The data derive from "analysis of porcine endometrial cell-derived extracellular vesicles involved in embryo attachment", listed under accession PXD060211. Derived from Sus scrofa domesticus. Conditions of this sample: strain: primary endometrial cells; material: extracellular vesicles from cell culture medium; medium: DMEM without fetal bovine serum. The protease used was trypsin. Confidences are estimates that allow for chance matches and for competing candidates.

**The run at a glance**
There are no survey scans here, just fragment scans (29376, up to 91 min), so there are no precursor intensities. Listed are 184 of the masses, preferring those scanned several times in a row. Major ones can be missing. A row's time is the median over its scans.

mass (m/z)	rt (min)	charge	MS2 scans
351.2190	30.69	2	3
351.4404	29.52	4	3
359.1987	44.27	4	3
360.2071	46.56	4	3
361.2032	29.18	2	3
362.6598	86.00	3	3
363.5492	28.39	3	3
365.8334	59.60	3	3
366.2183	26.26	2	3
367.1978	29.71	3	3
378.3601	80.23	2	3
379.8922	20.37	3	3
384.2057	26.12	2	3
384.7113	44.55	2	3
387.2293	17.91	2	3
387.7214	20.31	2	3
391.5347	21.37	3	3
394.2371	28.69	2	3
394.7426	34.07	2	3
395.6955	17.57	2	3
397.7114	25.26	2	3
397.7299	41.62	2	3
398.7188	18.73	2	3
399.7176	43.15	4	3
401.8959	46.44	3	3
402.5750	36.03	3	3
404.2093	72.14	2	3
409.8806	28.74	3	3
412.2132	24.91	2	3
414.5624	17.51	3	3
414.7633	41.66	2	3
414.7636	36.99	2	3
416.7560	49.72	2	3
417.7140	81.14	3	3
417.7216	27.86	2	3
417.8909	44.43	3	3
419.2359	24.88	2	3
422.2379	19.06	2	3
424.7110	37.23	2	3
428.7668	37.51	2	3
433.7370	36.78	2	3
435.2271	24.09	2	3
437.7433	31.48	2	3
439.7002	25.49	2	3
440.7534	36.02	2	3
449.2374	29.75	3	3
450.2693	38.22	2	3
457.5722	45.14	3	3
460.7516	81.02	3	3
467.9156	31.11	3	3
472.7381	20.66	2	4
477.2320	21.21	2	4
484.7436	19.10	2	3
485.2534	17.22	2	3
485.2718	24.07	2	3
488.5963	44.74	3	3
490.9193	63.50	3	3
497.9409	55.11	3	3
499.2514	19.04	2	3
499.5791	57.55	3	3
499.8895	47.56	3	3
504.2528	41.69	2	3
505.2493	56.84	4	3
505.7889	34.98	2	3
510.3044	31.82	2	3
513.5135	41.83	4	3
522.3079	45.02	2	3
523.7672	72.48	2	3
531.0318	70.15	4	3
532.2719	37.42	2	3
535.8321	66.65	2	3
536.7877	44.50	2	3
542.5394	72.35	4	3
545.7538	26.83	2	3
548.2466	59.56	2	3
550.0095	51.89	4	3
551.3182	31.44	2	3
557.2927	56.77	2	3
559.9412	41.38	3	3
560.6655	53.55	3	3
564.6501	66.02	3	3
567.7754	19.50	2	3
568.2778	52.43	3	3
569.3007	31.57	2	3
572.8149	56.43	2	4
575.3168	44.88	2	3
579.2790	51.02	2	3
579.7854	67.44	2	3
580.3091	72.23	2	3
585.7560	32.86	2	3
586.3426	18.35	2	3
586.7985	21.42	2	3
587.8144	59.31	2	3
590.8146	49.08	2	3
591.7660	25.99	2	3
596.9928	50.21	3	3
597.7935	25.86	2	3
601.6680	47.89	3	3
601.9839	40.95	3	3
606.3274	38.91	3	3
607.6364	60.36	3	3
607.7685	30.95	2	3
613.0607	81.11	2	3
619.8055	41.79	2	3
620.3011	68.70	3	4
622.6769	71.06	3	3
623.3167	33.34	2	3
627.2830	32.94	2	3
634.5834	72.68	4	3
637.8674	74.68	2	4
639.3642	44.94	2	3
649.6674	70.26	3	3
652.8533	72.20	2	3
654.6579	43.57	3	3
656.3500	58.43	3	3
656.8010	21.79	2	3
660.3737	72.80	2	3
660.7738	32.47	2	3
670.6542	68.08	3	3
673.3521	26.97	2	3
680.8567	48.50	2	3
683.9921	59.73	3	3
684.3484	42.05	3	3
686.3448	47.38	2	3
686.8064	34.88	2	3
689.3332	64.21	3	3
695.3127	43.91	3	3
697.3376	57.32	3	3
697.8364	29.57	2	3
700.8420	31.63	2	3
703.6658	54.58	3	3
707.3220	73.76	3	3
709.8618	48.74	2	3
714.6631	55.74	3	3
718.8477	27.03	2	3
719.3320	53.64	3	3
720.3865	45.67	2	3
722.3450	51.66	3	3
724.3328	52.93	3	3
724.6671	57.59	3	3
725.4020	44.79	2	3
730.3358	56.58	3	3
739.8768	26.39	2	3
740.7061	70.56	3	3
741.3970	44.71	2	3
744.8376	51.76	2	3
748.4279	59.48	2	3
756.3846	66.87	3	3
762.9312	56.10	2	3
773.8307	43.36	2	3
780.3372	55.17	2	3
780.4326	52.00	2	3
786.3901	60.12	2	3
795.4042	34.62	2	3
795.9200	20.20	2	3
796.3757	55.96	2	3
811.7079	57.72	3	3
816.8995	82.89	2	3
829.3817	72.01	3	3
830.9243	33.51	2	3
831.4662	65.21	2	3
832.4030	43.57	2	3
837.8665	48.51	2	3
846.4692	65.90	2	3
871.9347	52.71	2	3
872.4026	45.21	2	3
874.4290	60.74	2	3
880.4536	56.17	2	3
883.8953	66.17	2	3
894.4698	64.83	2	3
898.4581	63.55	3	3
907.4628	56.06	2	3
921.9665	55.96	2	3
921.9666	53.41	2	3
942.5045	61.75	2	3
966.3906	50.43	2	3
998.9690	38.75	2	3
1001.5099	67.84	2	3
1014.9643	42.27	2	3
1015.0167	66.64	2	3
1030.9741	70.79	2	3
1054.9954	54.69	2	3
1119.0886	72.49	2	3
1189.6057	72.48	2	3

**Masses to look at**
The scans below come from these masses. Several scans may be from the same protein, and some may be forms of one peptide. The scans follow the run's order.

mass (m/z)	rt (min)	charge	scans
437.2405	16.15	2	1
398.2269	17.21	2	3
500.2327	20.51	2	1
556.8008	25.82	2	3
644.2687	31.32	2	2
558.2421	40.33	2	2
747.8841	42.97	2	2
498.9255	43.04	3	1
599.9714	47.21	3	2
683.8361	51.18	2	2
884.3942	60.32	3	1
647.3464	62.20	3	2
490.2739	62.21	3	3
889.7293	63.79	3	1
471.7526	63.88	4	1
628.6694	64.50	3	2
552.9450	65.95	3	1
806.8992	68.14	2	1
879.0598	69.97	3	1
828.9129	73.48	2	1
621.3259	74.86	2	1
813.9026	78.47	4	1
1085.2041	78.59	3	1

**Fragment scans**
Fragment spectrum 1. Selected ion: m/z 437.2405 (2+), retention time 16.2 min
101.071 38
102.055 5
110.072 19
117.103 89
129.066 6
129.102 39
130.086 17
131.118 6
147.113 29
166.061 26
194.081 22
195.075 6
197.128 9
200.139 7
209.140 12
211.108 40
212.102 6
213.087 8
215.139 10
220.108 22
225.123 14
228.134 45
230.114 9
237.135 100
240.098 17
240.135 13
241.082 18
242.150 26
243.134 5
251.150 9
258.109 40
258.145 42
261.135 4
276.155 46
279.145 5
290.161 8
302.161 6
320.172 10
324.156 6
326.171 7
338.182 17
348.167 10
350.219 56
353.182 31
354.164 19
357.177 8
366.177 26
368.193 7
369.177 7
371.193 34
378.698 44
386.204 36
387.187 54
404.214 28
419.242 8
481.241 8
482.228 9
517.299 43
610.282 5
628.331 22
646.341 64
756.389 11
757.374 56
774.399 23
Fragment ions: 101.071 [immonium Q] | 102.055 [immonium E] | 129.102 [y1-H2O] | 130.086 [y1-NH3] | 147.113 [y1] | 200.139 [a2] | 211.108 [b2-NH3] | 215.139 [int EL-CO] | 225.123 [int EL-H2O] | 228.134 [b2] | 230.114 [int QE-CO] | 240.098 [int QE-H2O] | 242.150 [int LQ] | 243.134 [int EL] | 258.109 [int QE] | 258.145 [y2-H2O] | 276.155 [y2] | 353.182 [int QEL-H2O] | 357.177 [b3] | 371.193 [int QEL] | 378.698 [y6-H2O^2] | 386.204 [y3-H2O] | 387.187 [y3-NH3] | 404.214 [y3] | 517.299 [y4] | 628.331 [y5-H2O] | 646.341 [y5] | 756.389 [y6-H2O] | 757.374 [y6-NH3] | 774.399 [y6]
Proposed sequence: VQELQEK, probability 90%
Source protein: Apolipoprotein A-I (APOA1, P18648)

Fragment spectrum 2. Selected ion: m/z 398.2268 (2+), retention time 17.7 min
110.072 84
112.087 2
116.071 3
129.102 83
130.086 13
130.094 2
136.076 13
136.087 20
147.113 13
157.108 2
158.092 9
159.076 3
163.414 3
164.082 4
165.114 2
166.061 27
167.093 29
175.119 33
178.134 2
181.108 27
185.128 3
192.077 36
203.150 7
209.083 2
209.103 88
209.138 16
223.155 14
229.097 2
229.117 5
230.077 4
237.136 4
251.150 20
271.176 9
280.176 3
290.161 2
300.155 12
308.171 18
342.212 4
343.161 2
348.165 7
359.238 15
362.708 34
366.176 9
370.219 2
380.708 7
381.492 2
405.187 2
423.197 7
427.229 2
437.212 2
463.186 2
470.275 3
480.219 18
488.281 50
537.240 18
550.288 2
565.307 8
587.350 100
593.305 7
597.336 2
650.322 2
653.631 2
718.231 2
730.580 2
Fragment ions: 110.072 [immonium H] | 112.087 [immonium R-NH3] | 157.108 [y1-H2O] | 158.092 [y1-NH3] | 175.119 [y1] | 181.108 [a2] | 185.128 [int AL] | 209.103 [b2] | 209.138 [int HV-CO] | 229.117 [int VE] | 237.136 [int HV] | 271.176 [y2-NH3] | 280.176 [a3] | 290.161 [b3-H2O] | 300.155 [int VEA] | 308.171 [b3] | 342.212 [y3-NH3] | 348.165 [int HVE-H2O] | 359.238 [y3] | 362.708 [y6^2] | 366.176 [int HVE] | 437.212 [b4] | 470.275 [y4-H2O] | 488.281 [y4] | 587.350 [y5]
Proposed sequence: AHVEALR, probability 85%
Source protein: Apolipoprotein A-I (APOA1, P18648)

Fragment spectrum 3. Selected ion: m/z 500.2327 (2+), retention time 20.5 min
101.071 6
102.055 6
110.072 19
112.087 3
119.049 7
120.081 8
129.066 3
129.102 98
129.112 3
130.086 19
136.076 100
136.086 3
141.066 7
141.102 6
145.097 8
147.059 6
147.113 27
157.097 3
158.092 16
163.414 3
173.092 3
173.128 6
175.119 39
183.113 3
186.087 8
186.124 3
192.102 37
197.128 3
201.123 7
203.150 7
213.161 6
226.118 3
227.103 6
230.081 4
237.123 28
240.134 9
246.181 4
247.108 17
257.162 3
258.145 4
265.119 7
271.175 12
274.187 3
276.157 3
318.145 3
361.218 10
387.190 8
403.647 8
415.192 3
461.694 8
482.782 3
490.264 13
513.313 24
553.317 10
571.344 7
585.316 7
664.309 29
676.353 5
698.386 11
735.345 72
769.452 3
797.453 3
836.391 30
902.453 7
Fragment ions: 102.055 [immonium E] | 112.087 [immonium R-NH3] | 129.112 [immonium R] | 136.076 [immonium Y] | 145.097 [int TA-CO] | 158.092 [y1-NH3] | 173.092 [int TA] | 175.119 [y1] | 237.123 [a2] | 247.108 [b2-H2O] | 257.162 [y2-NH3] | 265.119 [b2] | 274.187 [y2] | 318.145 [b3-H2O] | 361.218 [y3] | 490.264 [y4] | 664.309 [y5] | 735.345 [y6] | 836.391 [y7]
Proposed sequence: YTAC[+71.0371]ESVR, probability 90%
Source protein: Prothrombin (F2, Q19AZ8)

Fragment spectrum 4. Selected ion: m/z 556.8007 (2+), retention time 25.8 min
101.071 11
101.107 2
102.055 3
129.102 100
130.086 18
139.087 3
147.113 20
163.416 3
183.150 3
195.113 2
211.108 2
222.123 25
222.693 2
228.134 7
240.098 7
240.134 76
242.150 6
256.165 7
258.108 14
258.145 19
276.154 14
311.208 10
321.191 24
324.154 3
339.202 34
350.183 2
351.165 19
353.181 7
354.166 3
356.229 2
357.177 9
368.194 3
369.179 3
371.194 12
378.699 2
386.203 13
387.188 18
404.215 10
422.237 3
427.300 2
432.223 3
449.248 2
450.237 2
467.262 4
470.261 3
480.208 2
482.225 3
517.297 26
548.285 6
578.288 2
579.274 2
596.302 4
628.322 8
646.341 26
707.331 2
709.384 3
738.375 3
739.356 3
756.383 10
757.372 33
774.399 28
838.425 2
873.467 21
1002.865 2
Relative to scan 1, the neutral mass is about 239.12 Da heavier. The peaks in common include scan 1's y1, y2, y3, y4, y5 and y6. Shifted by that mass: that scan's b2 to 467.262 (b4 here), b3 to 596.302 (b5 here).
Fragment ions: 101.071 [immonium Q] | 101.107 [immonium K] | 102.055 [immonium E] | 129.102 [y1-H2O] | 130.086 [y1-NH3] | 147.113 [y1] | 222.123 [b2-H2O] | 228.134 [int VQ] | 240.098 [int QE-H2O] | 240.134 [b2] | 242.150 [int LQ] | 258.108 [int QE] | 258.145 [y2-H2O] | 276.154 [y2] | 311.208 [a3] | 321.191 [b3-H2O] | 339.202 [b3] | 353.181 [int QEL-H2O] | 356.229 [int KVQ] | 357.177 [int VQE] | 371.194 [int QEL] | 378.699 [y6-H2O^2] | 386.203 [y3-H2O] | 387.188 [y3-NH3] | 404.215 [y3] | 449.248 [b4-H2O] | 450.237 [b4-NH3] | 467.262 [b4] | 470.261 [int VQEL] | 517.297 [y4] | 548.285 [parent-NH3^2] | 578.288 [b5-H2O] | 579.274 [b5-NH3] | 596.302 [b5] | 646.341 [y5] | 709.384 [b6] | 756.383 [y6-H2O] | 757.372 [y6-NH3] | 774.399 [y6] | 873.467 [y7]
Proposed sequence: [Gln->pyro-Glu]-QKVQELQEK, probability 99%
Source protein: Apolipoprotein A-I (APOA1, P18648)

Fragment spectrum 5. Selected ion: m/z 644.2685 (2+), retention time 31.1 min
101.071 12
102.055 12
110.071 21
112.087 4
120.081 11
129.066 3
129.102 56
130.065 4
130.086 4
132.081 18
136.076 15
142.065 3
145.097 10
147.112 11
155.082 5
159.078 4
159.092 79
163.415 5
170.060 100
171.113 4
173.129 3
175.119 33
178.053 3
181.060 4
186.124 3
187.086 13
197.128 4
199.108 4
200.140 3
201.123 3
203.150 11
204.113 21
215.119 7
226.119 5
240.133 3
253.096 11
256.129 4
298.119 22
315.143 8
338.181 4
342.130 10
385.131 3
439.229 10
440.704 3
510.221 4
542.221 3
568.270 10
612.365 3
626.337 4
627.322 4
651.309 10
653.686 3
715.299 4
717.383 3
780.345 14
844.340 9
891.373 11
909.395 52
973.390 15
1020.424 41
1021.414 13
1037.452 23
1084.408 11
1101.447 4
Fragment ions: 101.071 [immonium Q] | 102.055 [immonium E] | 112.087 [immonium R-NH3] | 136.076 [immonium Y] | 159.092 [immonium W] | 175.119 [y1] | 298.119 [b2-NH3] | 315.143 [b2] | 338.181 [y2] | 439.229 [y3] | 542.221 [y8-H2O^2] | 568.270 [y4] | 651.309 [y5-CH4SO] | 715.299 [y5] | 780.345 [y6-CH4SO] | 844.340 [y6] | 909.395 [y7-CH4SO] | 973.390 [y7] | 1037.452 [y8-CH4SO] | 1084.408 [y8-NH3] | 1101.447 [y8]
Proposed sequence: WQEEM[Oxidation]ETYR, probability 99%
Source protein: Apolipoprotein A-I (APOA1, P18648)

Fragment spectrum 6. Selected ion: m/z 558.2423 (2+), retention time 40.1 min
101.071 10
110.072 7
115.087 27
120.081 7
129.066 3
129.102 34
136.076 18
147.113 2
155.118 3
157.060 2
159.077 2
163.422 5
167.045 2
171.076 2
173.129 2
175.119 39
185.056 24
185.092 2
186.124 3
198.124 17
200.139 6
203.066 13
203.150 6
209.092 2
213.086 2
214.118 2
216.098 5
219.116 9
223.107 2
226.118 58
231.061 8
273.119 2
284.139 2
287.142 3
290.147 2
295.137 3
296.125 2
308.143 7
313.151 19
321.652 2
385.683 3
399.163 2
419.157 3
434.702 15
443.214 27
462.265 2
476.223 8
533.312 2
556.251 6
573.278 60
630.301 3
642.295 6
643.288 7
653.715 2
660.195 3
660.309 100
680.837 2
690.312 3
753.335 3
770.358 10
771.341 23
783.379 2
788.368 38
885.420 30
Fragment ions: 101.071 [immonium Q] | 175.119 [y1] | 185.092 [int SP] | 198.124 [int PQ-CO] | 203.066 [a2] | 213.086 [int DP] | 216.098 [int QS] | 226.118 [int PQ] | 231.061 [b2] | 273.119 [y2-NH3] | 284.139 [int PW] | 287.142 [y4^2] | 290.147 [y2] | 295.137 [int PQS-H2O] | 313.151 [int PQS] | 321.652 [y5-H2O^2] | 385.683 [y6-H2O^2] | 399.163 [int PWD] | 434.702 [y7-NH3^2] | 443.214 [y7^2] | 476.223 [y3] | 556.251 [y4-NH3] | 573.278 [y4] | 642.295 [y5-H2O] | 643.288 [y5-NH3] | 660.309 [y5] | 770.358 [y6-H2O] | 771.341 [y6-NH3] | 788.368 [y6] | 885.420 [y7]
Proposed sequence: DDPQSPWDR, probability 99%
Source protein: Apolipoprotein A-I (APOA1, P18648)

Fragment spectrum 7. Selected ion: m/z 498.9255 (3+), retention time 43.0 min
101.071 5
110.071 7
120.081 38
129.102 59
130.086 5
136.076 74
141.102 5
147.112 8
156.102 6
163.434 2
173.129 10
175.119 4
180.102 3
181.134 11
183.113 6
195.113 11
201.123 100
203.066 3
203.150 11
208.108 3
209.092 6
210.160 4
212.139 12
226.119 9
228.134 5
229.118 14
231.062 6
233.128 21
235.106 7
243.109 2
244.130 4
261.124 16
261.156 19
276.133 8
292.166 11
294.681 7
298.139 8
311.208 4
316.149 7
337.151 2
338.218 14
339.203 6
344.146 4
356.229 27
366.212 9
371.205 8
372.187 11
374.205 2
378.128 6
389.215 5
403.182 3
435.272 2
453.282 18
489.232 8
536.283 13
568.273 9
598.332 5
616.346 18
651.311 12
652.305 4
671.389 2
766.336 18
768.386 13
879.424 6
Fragment ions: 101.071 [immonium Q] | 120.081 [immonium F] | 129.102 [y1-H2O] | 130.086 [y1-NH3] | 136.076 [immonium Y] | 147.112 [y1] | 195.113 [y3^2] | 201.123 [int LD-CO] | 203.066 [int DD-CO] | 210.160 [b2-H2O] | 226.119 [int QP] | 228.134 [int VQ] | 229.118 [int LD] | 231.062 [int DD] | 233.128 [int PY-CO] | 243.109 [int QN] | 244.130 [y2-NH3] | 261.124 [int PY] | 261.156 [y2] | 276.133 [int FQ] | 338.218 [b3-H2O] | 339.203 [b3-NH3] | 344.146 [int LDD] | 356.229 [b3] | 371.205 [y3-H2O] | 372.187 [y3-NH3] | 374.205 [int PYL] | 378.128 [int DDF] | 389.215 [y3] | 435.272 [b4-H2O] | 453.282 [b4] | 489.232 [int PYLD] | 536.283 [y4] | 598.332 [b5-H2O] | 616.346 [b5] | 651.311 [y5] | 766.336 [y6] | 879.424 [y7]
Proposed sequence: KVQPYLDDFQNK, probability 99%
Source protein: Apolipoprotein A-I (APOA1, P18648)

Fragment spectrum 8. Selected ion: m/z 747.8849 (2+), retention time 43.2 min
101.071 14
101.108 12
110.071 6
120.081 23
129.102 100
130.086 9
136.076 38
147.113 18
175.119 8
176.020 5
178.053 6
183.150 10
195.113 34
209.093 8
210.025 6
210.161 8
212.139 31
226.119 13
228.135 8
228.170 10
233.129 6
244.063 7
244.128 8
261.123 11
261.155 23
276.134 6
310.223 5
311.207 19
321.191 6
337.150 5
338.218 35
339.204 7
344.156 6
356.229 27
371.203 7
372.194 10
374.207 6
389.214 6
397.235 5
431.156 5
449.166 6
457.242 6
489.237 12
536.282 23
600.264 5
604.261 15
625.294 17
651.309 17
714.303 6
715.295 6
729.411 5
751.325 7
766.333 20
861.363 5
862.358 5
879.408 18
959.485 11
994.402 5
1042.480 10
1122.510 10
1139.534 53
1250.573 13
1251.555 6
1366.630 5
Same neutral mass as scan 7, in a different charge state and at about the same time. Shared peaks include scan 7's b3, y1, y2, y3, y4, y5 and y6.
Fragment ions: 101.071 [immonium Q] | 101.108 [a1] | 120.081 [immonium F] | 129.102 [y1-H2O] | 130.086 [y1-NH3] | 136.076 [immonium Y] | 147.113 [y1] | 210.161 [b2-H2O] | 226.119 [int QP] | 228.135 [int VQ] | 228.170 [b2] | 233.129 [int PY-CO] | 244.128 [y2-NH3] | 261.123 [int PY] | 261.155 [y2] | 276.134 [int FQ] | 338.218 [b3-H2O] | 339.204 [b3-NH3] | 356.229 [b3] | 371.203 [y3-H2O] | 374.207 [int PYL] | 389.214 [y3] | 489.237 [int PYLD] | 536.282 [y4] | 604.261 [int PYLDD] | 625.294 [y10-H2O^2] | 651.309 [y5] | 751.325 [int PYLDDF] | 766.333 [y6] | 959.485 [b8] | 1042.480 [y8] | 1122.510 [y9-NH3] | 1139.534 [y9] | 1250.573 [y10-NH3]
Proposed sequence: KVQPYLDDFQNK, probability 99%
Source protein: Apolipoprotein A-I (APOA1, P18648)

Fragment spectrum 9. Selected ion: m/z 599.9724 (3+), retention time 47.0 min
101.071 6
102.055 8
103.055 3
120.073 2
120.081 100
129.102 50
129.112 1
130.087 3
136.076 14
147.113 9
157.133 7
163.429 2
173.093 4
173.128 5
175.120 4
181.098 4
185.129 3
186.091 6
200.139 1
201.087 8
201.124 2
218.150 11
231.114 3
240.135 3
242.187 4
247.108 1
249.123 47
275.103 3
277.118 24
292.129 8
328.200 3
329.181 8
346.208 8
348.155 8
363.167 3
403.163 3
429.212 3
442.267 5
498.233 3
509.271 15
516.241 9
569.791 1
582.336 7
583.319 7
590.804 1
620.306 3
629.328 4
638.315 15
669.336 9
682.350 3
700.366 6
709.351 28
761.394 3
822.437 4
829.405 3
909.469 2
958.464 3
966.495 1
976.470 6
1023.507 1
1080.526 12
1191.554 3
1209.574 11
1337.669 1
Fragment ions: 101.071 [immonium Q] | 102.055 [immonium E] | 120.081 [immonium F] | 129.102 [y1-H2O] | 130.087 [y1-NH3] | 136.076 [immonium Y] | 147.113 [y1] | 157.133 [int AL-CO] | 173.093 [int EA-CO] | 185.129 [int AL] | 200.139 [y2-H2O] | 201.087 [int EA] | 201.124 [y2-NH3] | 218.150 [y2] | 242.187 [int LK] | 249.123 [a2] | 277.118 [b2] | 292.129 [int YQ] | 328.200 [y3-H2O] | 329.181 [y3-NH3] | 346.208 [y3] | 348.155 [b3] | 363.167 [int YQA] | 442.267 [int EALK] | 509.271 [y4] | 620.306 [y5-H2O] | 638.315 [y5] | 669.336 [y13^2] | 700.366 [b6-H2O] | 709.351 [y6] | 761.394 [y15^2] | 822.437 [y7] | 909.469 [y8] | 958.464 [b10-H2O] | 966.495 [y9] | 976.470 [b10] | 1023.507 [y10] | 1080.526 [y11] | 1191.554 [y12-H2O] | 1209.574 [y12] | 1337.669 [y13]
Proposed sequence: FEALKEGGGSLAEYQAK, probability 99%
Source protein: Apolipoprotein A-I (APOA1, P18648)

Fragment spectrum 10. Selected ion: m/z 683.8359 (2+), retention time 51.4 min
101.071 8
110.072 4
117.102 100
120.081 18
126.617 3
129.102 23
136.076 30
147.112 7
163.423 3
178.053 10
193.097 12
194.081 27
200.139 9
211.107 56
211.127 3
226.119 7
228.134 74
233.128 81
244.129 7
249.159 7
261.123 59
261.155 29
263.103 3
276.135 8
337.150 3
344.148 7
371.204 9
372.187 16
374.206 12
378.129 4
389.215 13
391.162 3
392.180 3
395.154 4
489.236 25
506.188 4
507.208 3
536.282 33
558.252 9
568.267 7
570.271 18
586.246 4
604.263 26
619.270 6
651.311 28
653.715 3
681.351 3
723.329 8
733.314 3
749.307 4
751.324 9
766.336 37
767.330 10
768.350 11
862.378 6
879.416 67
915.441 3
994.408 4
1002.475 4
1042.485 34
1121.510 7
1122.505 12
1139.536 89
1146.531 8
Compared with scan 7, this peptide measures about 128.10 Da lighter. Shared peaks include that scan's y1, y2, y3, y4, y5, y6 and y7. Moved by the same mass: that scan's b3 to 228.134 (b2 here).
Fragment ions: 101.071 [immonium Q] | 120.081 [immonium F] | 129.102 [y1-H2O] | 136.076 [immonium Y] | 147.112 [y1] | 200.139 [a2] | 211.107 [b2-NH3] | 226.119 [int QP] | 228.134 [b2] | 233.128 [int PY-CO] | 244.129 [y2-NH3] | 261.123 [int PY] | 261.155 [y2] | 263.103 [int DF] | 276.135 [int FQ] | 344.148 [int LDD] | 371.204 [y3-H2O] | 372.187 [y3-NH3] | 374.206 [int PYL] | 378.129 [int DDF] | 389.215 [y3] | 391.162 [int DFQ] | 392.180 [int YLD] | 489.236 [int PYLD] | 506.188 [int DDFQ] | 507.208 [int YLDD] | 536.282 [y4] | 570.271 [y9^2] | 604.263 [int PYLDD] | 651.311 [y5] | 749.307 [y6-NH3] | 751.324 [int PYLDDF] | 766.336 [y6] | 879.416 [y7] | 1042.485 [y8] | 1122.505 [y9-NH3] | 1139.536 [y9]
Proposed sequence: VQPYLDDFQNK, probability 99%
Source protein: Apolipoprotein A-I (APOA1, P18648)

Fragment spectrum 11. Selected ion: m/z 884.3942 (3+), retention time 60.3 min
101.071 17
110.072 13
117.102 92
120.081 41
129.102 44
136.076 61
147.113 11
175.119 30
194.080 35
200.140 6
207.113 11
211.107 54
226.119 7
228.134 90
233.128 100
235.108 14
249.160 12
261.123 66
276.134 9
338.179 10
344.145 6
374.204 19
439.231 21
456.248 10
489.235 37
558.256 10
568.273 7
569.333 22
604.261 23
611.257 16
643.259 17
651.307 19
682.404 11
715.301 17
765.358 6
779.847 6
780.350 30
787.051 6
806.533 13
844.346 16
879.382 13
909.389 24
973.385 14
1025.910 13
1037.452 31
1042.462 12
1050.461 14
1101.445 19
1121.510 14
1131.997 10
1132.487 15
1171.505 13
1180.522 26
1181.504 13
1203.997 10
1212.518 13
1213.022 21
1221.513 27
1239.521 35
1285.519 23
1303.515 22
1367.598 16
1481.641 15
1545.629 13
Relative to scan 5, this peptide measures about 1363.64 Da heavier. Shared peaks include that scan's y1, y2, y3, y4, y5, y6, y7 and y8.
Fragment ions: 101.071 [immonium Q] | 120.081 [immonium F] | 136.076 [immonium Y] | 175.119 [y1] | 200.140 [a2] | 211.107 [b2-NH3] | 228.134 [b2] | 338.179 [y2] | 344.145 [int LDD] | 374.204 [int PYL] | 439.231 [y3] | 489.235 [int PYLD] | 568.273 [y4] | 604.261 [int PYLDD] | 643.259 [y9-H2O^2] | 651.307 [y5-CH4SO] | 715.301 [y5] | 780.350 [y6-CH4SO] | 844.346 [y6] | 909.389 [y7-CH4SO] | 973.385 [y7] | 1025.910 [y15^2] | 1037.452 [y8-CH4SO] | 1042.462 [b16^2] | 1101.445 [y8] | 1180.522 [y18-CH4SO^2] | 1203.997 [y18-NH3^2] | 1212.518 [y18^2] | 1213.022 [y18^2 M+1] | 1239.521 [y9-CH4SO] | 1285.519 [y9-H2O] | 1303.515 [y9] | 1545.629 [y11]
Proposed sequence: VQPYLDDFQNKW[Oxidation]QEEM[Oxidation]ETYR, probability 90%
Source protein: Apolipoprotein A-I (APOA1, P18648)

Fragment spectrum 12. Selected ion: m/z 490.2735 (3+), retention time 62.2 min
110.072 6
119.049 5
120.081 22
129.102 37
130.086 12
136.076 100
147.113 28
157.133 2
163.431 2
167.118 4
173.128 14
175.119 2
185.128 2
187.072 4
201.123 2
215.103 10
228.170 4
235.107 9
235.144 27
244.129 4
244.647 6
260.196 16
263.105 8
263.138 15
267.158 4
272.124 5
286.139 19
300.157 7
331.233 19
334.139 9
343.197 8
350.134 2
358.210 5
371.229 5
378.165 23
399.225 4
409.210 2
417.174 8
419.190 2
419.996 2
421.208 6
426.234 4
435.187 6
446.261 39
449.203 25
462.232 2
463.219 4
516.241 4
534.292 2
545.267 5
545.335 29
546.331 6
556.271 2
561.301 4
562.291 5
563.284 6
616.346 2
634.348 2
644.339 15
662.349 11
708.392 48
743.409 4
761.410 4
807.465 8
Fragment ions: 120.081 [immonium F] | 129.102 [y1-H2O] | 130.086 [y1-NH3] | 136.076 [immonium Y] | 147.113 [y1] | 157.133 [int AI-CO] | 173.128 [int TV-CO] | 185.128 [int AI] | 187.072 [int DA] | 201.123 [int TV] | 215.103 [int VD] | 228.170 [b2] | 235.107 [int DF-CO] | 235.144 [int VY-CO] | 244.129 [int KD] | 260.196 [y2] | 263.105 [int DF] | 263.138 [int VY] | 286.139 [int VDA] | 300.157 [int DAI] | 331.233 [y3] | 334.139 [int DFA] | 343.197 [b3] | 378.165 [int YVD] | 399.225 [int VDAI] | 435.187 [int DFAT] | 446.261 [y4] | 449.203 [int YVDA] | 462.232 [int KDFA] | 545.335 [y5] | 561.301 [b5] | 644.339 [b6-H2O] | 662.349 [b6] | 708.392 [y6] | 743.409 [b7-H2O] | 761.410 [b7] | 807.465 [y7]
Proposed sequence: VKDFATVYVDAIK, probability 99%
Source protein: Apolipoprotein A-I (APOA1, P18648)

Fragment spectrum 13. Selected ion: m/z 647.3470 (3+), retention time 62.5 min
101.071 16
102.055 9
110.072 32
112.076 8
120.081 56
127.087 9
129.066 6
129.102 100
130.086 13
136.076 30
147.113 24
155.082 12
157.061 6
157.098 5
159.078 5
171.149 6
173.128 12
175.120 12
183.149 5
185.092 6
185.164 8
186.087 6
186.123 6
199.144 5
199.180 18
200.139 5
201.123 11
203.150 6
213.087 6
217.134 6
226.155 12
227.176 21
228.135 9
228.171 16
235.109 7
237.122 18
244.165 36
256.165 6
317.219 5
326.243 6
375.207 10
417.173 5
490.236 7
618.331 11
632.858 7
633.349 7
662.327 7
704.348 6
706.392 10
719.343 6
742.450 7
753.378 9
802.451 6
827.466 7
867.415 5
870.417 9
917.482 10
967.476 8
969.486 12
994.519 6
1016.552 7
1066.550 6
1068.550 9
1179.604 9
Fragment ions: -
Proposed sequence: no peptide assigned

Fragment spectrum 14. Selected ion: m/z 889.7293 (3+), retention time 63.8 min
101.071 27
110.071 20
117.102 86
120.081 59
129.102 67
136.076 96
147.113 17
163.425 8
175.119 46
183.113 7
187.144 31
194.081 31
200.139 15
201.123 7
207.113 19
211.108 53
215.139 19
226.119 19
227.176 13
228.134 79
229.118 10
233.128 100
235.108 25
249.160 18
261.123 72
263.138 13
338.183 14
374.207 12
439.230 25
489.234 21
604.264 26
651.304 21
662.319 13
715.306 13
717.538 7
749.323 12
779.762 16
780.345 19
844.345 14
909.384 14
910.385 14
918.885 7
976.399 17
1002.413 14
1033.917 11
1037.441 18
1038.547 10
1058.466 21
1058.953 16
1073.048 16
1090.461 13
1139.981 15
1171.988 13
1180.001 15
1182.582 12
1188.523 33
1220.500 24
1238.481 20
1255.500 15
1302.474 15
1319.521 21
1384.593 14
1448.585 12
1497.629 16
Against scan 11, the neutral mass is about 16.01 Da heavier. Shared peaks include that scan's b2, y1, y2, y3, y5 and y6. Shifted by that mass, divided by the ion's charge: scan 11's y9 to 1319.521, y15^2 to 1033.917, y18^2 to 1220.500.
Fragment ions: 101.071 [immonium Q] | 120.081 [immonium F] | 136.076 [immonium Y] | 175.119 [y1] | 200.139 [a2] | 211.108 [b2-NH3] | 228.134 [b2] | 338.183 [y2] | 374.207 [int PYL] | 439.230 [y3] | 489.234 [int PYLD] | 651.304 [y5-CH4SO] | 715.306 [y5] | 780.345 [y6-CH4SO] | 844.345 [y6] | 910.385 [y13-NH3^2] | 918.885 [y13^2] | 976.399 [y14^2] | 1033.917 [y15^2] | 1058.466 [y16-CH4SO^2] | 1090.461 [y16^2] | 1171.988 [y17^2] | 1188.523 [y18-CH4SO^2] | 1220.500 [y18^2] | 1302.474 [y9-NH3] | 1319.521 [y9]
Proposed sequence: VQPYLDDFQNKW[Dioxidation]QEEM[Oxidation]ETYR, probability 85%
Source protein: Apolipoprotein A-I (APOA1, P18648)

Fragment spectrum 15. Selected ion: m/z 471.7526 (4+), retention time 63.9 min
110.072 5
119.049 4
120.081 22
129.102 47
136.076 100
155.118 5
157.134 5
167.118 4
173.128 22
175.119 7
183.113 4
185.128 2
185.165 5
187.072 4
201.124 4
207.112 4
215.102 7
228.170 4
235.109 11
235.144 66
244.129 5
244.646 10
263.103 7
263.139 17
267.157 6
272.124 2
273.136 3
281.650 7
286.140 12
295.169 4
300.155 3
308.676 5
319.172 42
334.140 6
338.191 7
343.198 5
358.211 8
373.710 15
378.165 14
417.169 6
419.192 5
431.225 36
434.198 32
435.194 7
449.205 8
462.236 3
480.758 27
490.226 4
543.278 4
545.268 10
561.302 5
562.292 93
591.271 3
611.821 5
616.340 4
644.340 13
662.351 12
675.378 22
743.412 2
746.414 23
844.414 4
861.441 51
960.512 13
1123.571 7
Relative to scan 12, this peptide measures about 415.18 Da heavier. Recurring here: scan 12's b2, b3, b5 and b6. Moved by the same mass: scan 12's y1 to 562.292 (y5 here), y2 to 675.378 (y6 here), y3 to 746.414 (y7 here), y4 to 861.441 (y8 here), y5 to 960.512 (y9 here).
Fragment ions: 120.081 [immonium F] | 136.076 [immonium Y] | 157.134 [int AI-CO] | 173.128 [int TV-CO] | 175.119 [y1] | 183.113 [int TV-H2O] | 185.128 [int AI] | 187.072 [int DA] | 201.124 [int TV] | 215.102 [int VD] | 228.170 [b2] | 235.109 [int DF-CO] | 235.144 [int VY-CO] | 244.129 [int KD] | 263.103 [int DF] | 263.139 [int VY] | 273.136 [y5-NH3^2] | 281.650 [y5^2] | 286.140 [int VDA] | 300.155 [int DAI] | 319.172 [y3] | 334.140 [int DFA] | 338.191 [y6^2] | 343.198 [b3] | 373.710 [y7^2] | 378.165 [int YVD] | 417.169 [y4-NH3] | 431.225 [y8^2] | 434.198 [y4] | 449.205 [int YVDA] | 462.236 [int KDFA] | 480.758 [y9^2] | 545.268 [y5-NH3] | 561.302 [b5] | 562.292 [y5] | 611.821 [y11^2] | 644.340 [b6-H2O] | 662.351 [b6] | 675.378 [y6] | 743.412 [b7-H2O] | 746.414 [y7] | 844.414 [y8-NH3] | 861.441 [y8] | 960.512 [y9] | 1123.571 [y10]
Proposed sequence: VKDFATVYVDAIKDSGR, probability 98%
Source protein: Apolipoprotein A-I (APOA1, P18648)

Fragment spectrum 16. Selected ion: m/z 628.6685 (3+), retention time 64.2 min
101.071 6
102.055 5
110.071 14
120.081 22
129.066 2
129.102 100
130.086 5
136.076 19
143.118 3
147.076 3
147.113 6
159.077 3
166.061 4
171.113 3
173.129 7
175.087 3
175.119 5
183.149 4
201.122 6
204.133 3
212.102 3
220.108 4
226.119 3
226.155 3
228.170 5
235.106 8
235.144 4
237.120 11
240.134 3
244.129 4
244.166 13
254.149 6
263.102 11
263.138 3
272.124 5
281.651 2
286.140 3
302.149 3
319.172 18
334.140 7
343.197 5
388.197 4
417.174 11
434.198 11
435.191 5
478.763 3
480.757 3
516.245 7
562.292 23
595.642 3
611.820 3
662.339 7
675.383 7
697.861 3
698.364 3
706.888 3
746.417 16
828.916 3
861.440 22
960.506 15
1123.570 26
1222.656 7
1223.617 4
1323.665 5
Same neutral mass as scan 15, in a different charge state and at about the same time. Recurring here: that scan's y5^2, y6, y7, y8, y9, y9^2, y10 and y11^2.
Fragment ions: 120.081 [immonium F] | 136.076 [immonium Y] | 173.129 [int TV-CO] | 175.119 [y1] | 201.122 [int TV] | 228.170 [b2] | 235.106 [int DF-CO] | 235.144 [int VY-CO] | 237.120 [b4-NH3^2] | 244.129 [int KD] | 263.102 [int DF] | 263.138 [int VY] | 281.651 [y5^2] | 286.140 [int VDA] | 302.149 [y3-NH3] | 319.172 [y3] | 334.140 [int DFA] | 343.197 [b3] | 417.174 [y4-NH3] | 434.198 [y4] | 480.757 [y9^2] | 562.292 [y5] | 595.642 [y16^3] | 611.820 [y11^2] | 662.339 [b6] | 675.383 [y6] | 697.861 [y13^2] | 698.364 [y13^2 M+1] | 746.417 [y7] | 828.916 [y15^2] | 861.440 [y8] | 960.506 [y9] | 1123.570 [y10] | 1222.656 [y11] | 1323.665 [y12]
Proposed sequence: VKDFATVYVDAIKDSGR, probability 99%
Source protein: Apolipoprotein A-I (APOA1, P18648)

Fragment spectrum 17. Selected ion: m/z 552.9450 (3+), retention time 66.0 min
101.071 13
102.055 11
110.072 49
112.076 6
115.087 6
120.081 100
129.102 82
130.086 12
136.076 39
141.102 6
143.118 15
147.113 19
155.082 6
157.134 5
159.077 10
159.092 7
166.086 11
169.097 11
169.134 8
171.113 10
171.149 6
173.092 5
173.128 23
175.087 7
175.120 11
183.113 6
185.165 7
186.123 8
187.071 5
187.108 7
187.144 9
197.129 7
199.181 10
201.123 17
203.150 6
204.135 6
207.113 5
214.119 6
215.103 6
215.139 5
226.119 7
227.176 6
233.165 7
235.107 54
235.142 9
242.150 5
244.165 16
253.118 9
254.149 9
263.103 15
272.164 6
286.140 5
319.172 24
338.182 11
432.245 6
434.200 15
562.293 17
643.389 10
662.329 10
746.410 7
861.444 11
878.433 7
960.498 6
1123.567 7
Relative to scan 15, the neutral mass is about 227.17 Da lighter. The peaks in common include that scan's y1, y3, y4, y5, y7, y8, y9 and y10.
Fragment ions: 120.081 [immonium F] | 136.076 [immonium Y] | 175.120 [y1] | 235.107 [a2] | 263.103 [b2] | 286.140 [int VDA] | 319.172 [y3] | 434.200 [y4] | 562.293 [y5] | 746.410 [y7] | 861.444 [y8] | 960.498 [y9] | 1123.567 [y10]
Proposed sequence: DFATVYVDAIKDSGR, probability 99%
Source protein: Apolipoprotein A-I (APOA1, P18648)

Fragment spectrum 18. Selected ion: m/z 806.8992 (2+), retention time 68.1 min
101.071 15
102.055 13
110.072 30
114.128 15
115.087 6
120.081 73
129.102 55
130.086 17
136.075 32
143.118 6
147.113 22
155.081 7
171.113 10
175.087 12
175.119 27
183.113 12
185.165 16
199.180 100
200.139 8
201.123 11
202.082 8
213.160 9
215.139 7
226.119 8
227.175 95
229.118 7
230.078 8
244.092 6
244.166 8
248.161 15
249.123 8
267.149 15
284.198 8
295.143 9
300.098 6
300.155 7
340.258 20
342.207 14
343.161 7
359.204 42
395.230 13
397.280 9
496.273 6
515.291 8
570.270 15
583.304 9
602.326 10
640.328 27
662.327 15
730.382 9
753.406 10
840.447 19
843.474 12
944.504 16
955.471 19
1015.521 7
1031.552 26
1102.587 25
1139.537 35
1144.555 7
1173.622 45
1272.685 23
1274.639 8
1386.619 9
Fragment ions: 120.081 [immonium F] | 129.102 [y1-H2O] | 130.086 [y1-NH3] | 143.118 [int LG-CO] | 147.113 [y1] | 171.113 [int LG] | 183.113 [int SL-H2O] | 199.180 [a2] | 201.123 [int SL] | 202.082 [int DN-CO] | 227.175 [b2] | 229.118 [int LD] | 230.078 [int DN] | 248.161 [y2] | 249.123 [int TF] | 342.207 [b3] | 343.161 [int LDN] | 395.230 [y3] | 496.273 [y4] | 570.270 [y10-H2O^2] | 583.304 [y5] | 640.328 [y6] | 753.406 [y7] | 840.447 [y8] | 955.471 [y9] | 1139.537 [y10-H2O] | 1386.619 [y12]
Proposed sequence: LLDNW[Oxidation]DSLGSTFTK, probability 75%
Source protein: Apolipoprotein A-I (APOA1, P18648), if the peptide is right

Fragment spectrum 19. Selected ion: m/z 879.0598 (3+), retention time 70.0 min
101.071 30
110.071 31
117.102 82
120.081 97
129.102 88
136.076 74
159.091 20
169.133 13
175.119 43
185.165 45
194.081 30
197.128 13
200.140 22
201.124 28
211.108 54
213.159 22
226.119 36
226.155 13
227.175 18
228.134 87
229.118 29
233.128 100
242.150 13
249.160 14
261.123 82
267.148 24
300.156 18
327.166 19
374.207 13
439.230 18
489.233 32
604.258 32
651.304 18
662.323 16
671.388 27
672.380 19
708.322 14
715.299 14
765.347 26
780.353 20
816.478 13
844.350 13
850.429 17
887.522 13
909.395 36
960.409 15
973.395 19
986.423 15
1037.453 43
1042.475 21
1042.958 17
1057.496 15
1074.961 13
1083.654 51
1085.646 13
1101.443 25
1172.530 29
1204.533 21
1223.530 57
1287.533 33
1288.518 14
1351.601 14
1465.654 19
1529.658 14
Compared with scan 11, the neutral mass is about 16.00 Da lighter. The peaks in common include that scan's b2, y1, y3, y5, y6, y7 and y8. Shifted by that mass, divided by the ion's charge: that scan's y9 to 1287.533, y11 to 1529.658, y18^2 to 1204.533.
Fragment ions: 101.071 [immonium Q] | 120.081 [immonium F] | 136.076 [immonium Y] | 159.091 [immonium W] | 175.119 [y1] | 200.140 [a2] | 211.108 [b2-NH3] | 228.134 [b2] | 374.207 [int PYL] | 439.230 [y3] | 489.233 [int PYLD] | 604.258 [int PYLDD] | 708.322 [y10^2] | 715.299 [y5] | 765.347 [y11^2] | 780.353 [y6-CH4SO] | 844.350 [y6] | 909.395 [y7-CH4SO] | 960.409 [y14^2] | 973.395 [y7] | 1037.453 [y8-CH4SO] | 1101.443 [y8] | 1172.530 [y18-CH4SO^2] | 1204.533 [y18^2] | 1223.530 [y9-CH4SO] | 1287.533 [y9] | 1529.658 [y11]
Proposed sequence: VQPYLDDFQNKWQEEM[Oxidation]ETYR, probability 90%
Source protein: Apolipoprotein A-I (APOA1, P18648)

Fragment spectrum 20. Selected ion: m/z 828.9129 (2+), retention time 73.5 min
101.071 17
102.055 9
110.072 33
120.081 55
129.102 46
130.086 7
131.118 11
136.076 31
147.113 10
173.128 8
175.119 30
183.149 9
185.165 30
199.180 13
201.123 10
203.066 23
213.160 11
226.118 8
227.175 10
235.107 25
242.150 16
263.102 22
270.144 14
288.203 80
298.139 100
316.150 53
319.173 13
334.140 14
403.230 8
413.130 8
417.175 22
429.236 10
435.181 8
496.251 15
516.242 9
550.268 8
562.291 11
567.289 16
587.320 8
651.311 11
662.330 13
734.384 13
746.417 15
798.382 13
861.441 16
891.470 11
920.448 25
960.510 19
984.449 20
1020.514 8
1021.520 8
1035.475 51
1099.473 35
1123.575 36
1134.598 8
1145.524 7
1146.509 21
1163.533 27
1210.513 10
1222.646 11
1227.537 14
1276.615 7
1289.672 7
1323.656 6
Same neutral mass as scan 17, in a different charge state, but 8 min later. Recurring here: that scan's b2, y1, y3, y5, y7, y8, y9 and y10.
Fragment ions: 120.081 [immonium F] | 136.076 [immonium Y] | 175.119 [y1] | 235.107 [a2] | 263.102 [b2] | 319.173 [y3] | 334.140 [b3] | 417.175 [b4-H2O] | 516.242 [b5-H2O] | 562.291 [y5] | 746.417 [y7] | 861.441 [y8] | 960.510 [y9] | 1123.575 [y10] | 1222.646 [y11]
Proposed sequence: DFATVYVDAIKDSGR, probability 99%
Source protein: Apolipoprotein A-I (APOA1, P18648)
Probable second peptide in the scan: DSLLQDGEFTM[Oxidation]DLR/2 at m/z 828.38, with 203.066 [b2] | 288.203 [y2] | 316.150 [b3] | 403.230 [y3] | 429.236 [b4] | 550.268 [y4] | 651.311 [y5] | 798.382 [y6] | 984.449 [y8] | 1099.473 [y9] | 1227.537 [y10]

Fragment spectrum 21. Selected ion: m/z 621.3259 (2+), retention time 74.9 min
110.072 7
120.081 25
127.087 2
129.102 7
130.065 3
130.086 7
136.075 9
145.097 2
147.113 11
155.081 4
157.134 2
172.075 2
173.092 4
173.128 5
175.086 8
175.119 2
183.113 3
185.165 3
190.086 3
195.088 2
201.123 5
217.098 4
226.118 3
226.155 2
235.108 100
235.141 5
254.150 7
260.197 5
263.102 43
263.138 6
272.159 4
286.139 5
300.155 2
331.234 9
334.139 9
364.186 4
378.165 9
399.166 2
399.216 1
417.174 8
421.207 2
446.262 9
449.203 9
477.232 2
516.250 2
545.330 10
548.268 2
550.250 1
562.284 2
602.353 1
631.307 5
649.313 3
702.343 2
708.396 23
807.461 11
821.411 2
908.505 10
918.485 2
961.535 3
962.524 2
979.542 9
Relative to scan 12, the neutral mass is about 227.16 Da lighter. Recurring here: scan 12's y1, y2, y3, y4, y5, y6 and y7. Moved by the same mass: scan 12's b5 to 334.139 (b3 here).
Fragment ions: 120.081 [immonium F] | 129.102 [y1-H2O] | 130.086 [y1-NH3] | 136.075 [immonium Y] | 145.097 [int AT-CO] | 147.113 [y1] | 155.081 [int AT-H2O] | 173.092 [int AT] | 173.128 [int TV-CO] | 183.113 [int TV-H2O] | 201.123 [int TV] | 235.108 [a2] | 254.150 [int ATV-H2O] | 260.197 [y2] | 263.102 [b2] | 263.138 [int VY] | 272.159 [int ATV] | 286.139 [int VDA] | 300.155 [int DAI] | 331.234 [y3] | 334.139 [b3] | 364.186 [int TVY] | 378.165 [int YVD] | 417.174 [b4-H2O] | 446.262 [y4] | 449.203 [int YVDA] | 477.232 [int VYVD] | 516.250 [b5-H2O] | 545.330 [y5] | 708.396 [y6] | 807.461 [y7] | 908.505 [y8] | 961.535 [y9-H2O] | 962.524 [y9-NH3] | 979.542 [y9]
Proposed sequence: DFATVYVDAIK, probability 99%
Source protein: Apolipoprotein A-I (APOA1, P18648)

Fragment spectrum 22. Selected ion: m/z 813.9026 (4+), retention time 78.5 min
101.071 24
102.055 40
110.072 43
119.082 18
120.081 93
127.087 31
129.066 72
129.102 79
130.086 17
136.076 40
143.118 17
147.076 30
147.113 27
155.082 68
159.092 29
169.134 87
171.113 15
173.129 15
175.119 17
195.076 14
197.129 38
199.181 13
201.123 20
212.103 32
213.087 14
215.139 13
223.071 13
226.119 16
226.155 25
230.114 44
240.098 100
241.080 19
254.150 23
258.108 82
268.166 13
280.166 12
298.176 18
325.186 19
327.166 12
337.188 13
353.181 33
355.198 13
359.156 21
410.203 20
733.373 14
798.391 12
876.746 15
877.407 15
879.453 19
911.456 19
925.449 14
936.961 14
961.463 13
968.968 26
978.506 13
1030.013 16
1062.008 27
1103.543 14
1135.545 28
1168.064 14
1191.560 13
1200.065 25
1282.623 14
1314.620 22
Fragment ions: 101.071 [immonium Q] | 102.055 [a1] | 120.081 [immonium F] | 127.087 [int GP-CO] | 129.102 [y1-H2O] | 130.086 [y1-NH3] | 143.118 [int LG-CO] | 147.113 [y1] | 155.082 [int GP] | 159.092 [immonium W] | 169.134 [int PV-CO] | 171.113 [int LG] | 173.129 [int VT-CO] | 197.129 [int PV] | 201.123 [int VT] | 230.114 [a2] | 240.098 [b2-H2O] | 241.080 [b2-NH3] | 254.150 [int GPV] | 258.108 [b2] | 268.166 [int LGP] | 280.166 [int PVT-H2O] | 298.176 [int PVT] | 353.181 [b3-H2O] | 355.198 [int GPVT] | 359.156 [int TQE] | 410.203 [b4-H2O] | 733.373 [y12^2] | 876.746 [y21^3] | 879.453 [y15-CH4SO^2] | 911.456 [y15^2] | 968.968 [y16^2] | 978.506 [y8] | 1030.013 [y17-CH4SO^2] | 1062.008 [y17^2] | 1103.543 [y18-CH4SO^2] | 1135.545 [y18^2] | 1168.064 [y19-CH4SO^2] | 1191.560 [y10-NH3] | 1200.065 [y19^2] | 1282.623 [y21-CH4SO^2] | 1314.620 [y21^2]
Proposed sequence: EQLGPVTQEFWDNLEKETEALRQEM[Oxidation]SK selected as M+1, probability 90%
Source protein: Apolipoprotein A-I (APOA1, P18648)

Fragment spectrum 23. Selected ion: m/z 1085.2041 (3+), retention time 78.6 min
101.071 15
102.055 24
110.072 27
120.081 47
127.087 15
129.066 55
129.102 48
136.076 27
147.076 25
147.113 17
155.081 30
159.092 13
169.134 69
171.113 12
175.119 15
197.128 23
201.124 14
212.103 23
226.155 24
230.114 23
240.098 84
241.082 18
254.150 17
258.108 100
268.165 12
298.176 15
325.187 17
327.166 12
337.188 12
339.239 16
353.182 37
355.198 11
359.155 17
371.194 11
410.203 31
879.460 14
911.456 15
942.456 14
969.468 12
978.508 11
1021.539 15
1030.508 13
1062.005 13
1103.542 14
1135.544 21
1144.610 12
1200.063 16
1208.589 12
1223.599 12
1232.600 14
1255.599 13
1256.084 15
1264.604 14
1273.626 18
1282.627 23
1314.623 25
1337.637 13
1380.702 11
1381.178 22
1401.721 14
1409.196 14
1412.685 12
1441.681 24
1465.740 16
Fragment ions: 101.071 [immonium Q] | 102.055 [a1] | 120.081 [immonium F] | 127.087 [int GP-CO] | 129.102 [y1-H2O] | 147.113 [y1] | 155.081 [int GP] | 159.092 [immonium W] | 169.134 [int PV-CO] | 171.113 [int LG] | 197.128 [int PV] | 201.124 [int VT] | 230.114 [a2] | 240.098 [b2-H2O] | 241.082 [b2-NH3] | 254.150 [int GPV] | 258.108 [b2] | 268.165 [int LGP] | 298.176 [int PVT] | 353.182 [b3-H2O] | 355.198 [int GPVT] | 359.155 [int TQE] | 371.194 [b3] | 410.203 [b4-H2O] | 879.460 [y15-CH4SO^2] | 911.456 [y15^2] | 978.508 [y8] | 1062.005 [y17^2] | 1103.542 [y18-CH4SO^2] | 1135.544 [y18^2] | 1200.063 [y19^2] | 1208.589 [y10] | 1282.627 [y21-CH4SO^2] | 1314.623 [y21^2] | 1337.637 [y11] | 1412.685 [y23^2] | 1465.740 [y12]
Proposed sequence: EQLGPVTQEFWDNLEKETEALRQEM[Oxidation]SK selected as M+2, probability 90%
Source protein: Apolipoprotein A-I (APOA1, P18648)

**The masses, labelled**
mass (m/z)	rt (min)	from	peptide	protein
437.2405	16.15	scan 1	VQELQEK	APOA1
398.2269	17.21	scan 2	AHVEALR	APOA1
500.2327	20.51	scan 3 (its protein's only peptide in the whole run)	YTAC[+71.0371]ESVR	F2 (rests on one peptide)
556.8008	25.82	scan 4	[Gln->pyro-Glu]-QKVQELQEK	APOA1
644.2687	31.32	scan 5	WQEEM[Oxidation]ETYR	APOA1
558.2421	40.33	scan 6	DDPQSPWDR	APOA1
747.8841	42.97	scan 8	KVQPYLDDFQNK	APOA1
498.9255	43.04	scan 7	KVQPYLDDFQNK	APOA1
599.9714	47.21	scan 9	FEALKEGGGSLAEYQAK	APOA1
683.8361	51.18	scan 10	VQPYLDDFQNK	APOA1
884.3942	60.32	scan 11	VQPYLDDFQNKW[Oxidation]QEEM[Oxidation]ETYR	APOA1
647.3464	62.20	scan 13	no label	-
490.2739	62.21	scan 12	VKDFATVYVDAIK	APOA1
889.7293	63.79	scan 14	VQPYLDDFQNKW[Dioxidation]QEEM[Oxidation]ETYR	APOA1
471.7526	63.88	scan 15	VKDFATVYVDAIKDSGR	APOA1
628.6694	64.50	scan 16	VKDFATVYVDAIKDSGR	APOA1
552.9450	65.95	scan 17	DFATVYVDAIKDSGR	APOA1
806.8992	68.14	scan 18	LLDNW[Oxidation]DSLGSTFTK (uncertain)	APOA1, if the peptide is right
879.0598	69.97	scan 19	VQPYLDDFQNKWQEEM[Oxidation]ETYR	APOA1
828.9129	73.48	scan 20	DFATVYVDAIKDSGR	APOA1
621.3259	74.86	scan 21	DFATVYVDAIK	APOA1
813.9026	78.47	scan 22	EQLGPVTQEFWDNLEKETEALRQEM[Oxidation]SK selected as M+1	APOA1
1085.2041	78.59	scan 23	EQLGPVTQEFWDNLEKETEALRQEM[Oxidation]SK selected as M+2	APOA1

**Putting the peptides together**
- Scans 1, 2, 4, 5, 6, 7, 8, 9, 10, 11, 12, 14, 15, 16, 17, 19, 20, 21, 22 and 23: 14 peptides of Apolipoprotein A-I (APOA1, P18648). These scans cover residues 25-50, 85-111, 119-139, 155-163, 177-183 and 201-217 of its 265 residues. Scan 18 may belong here too.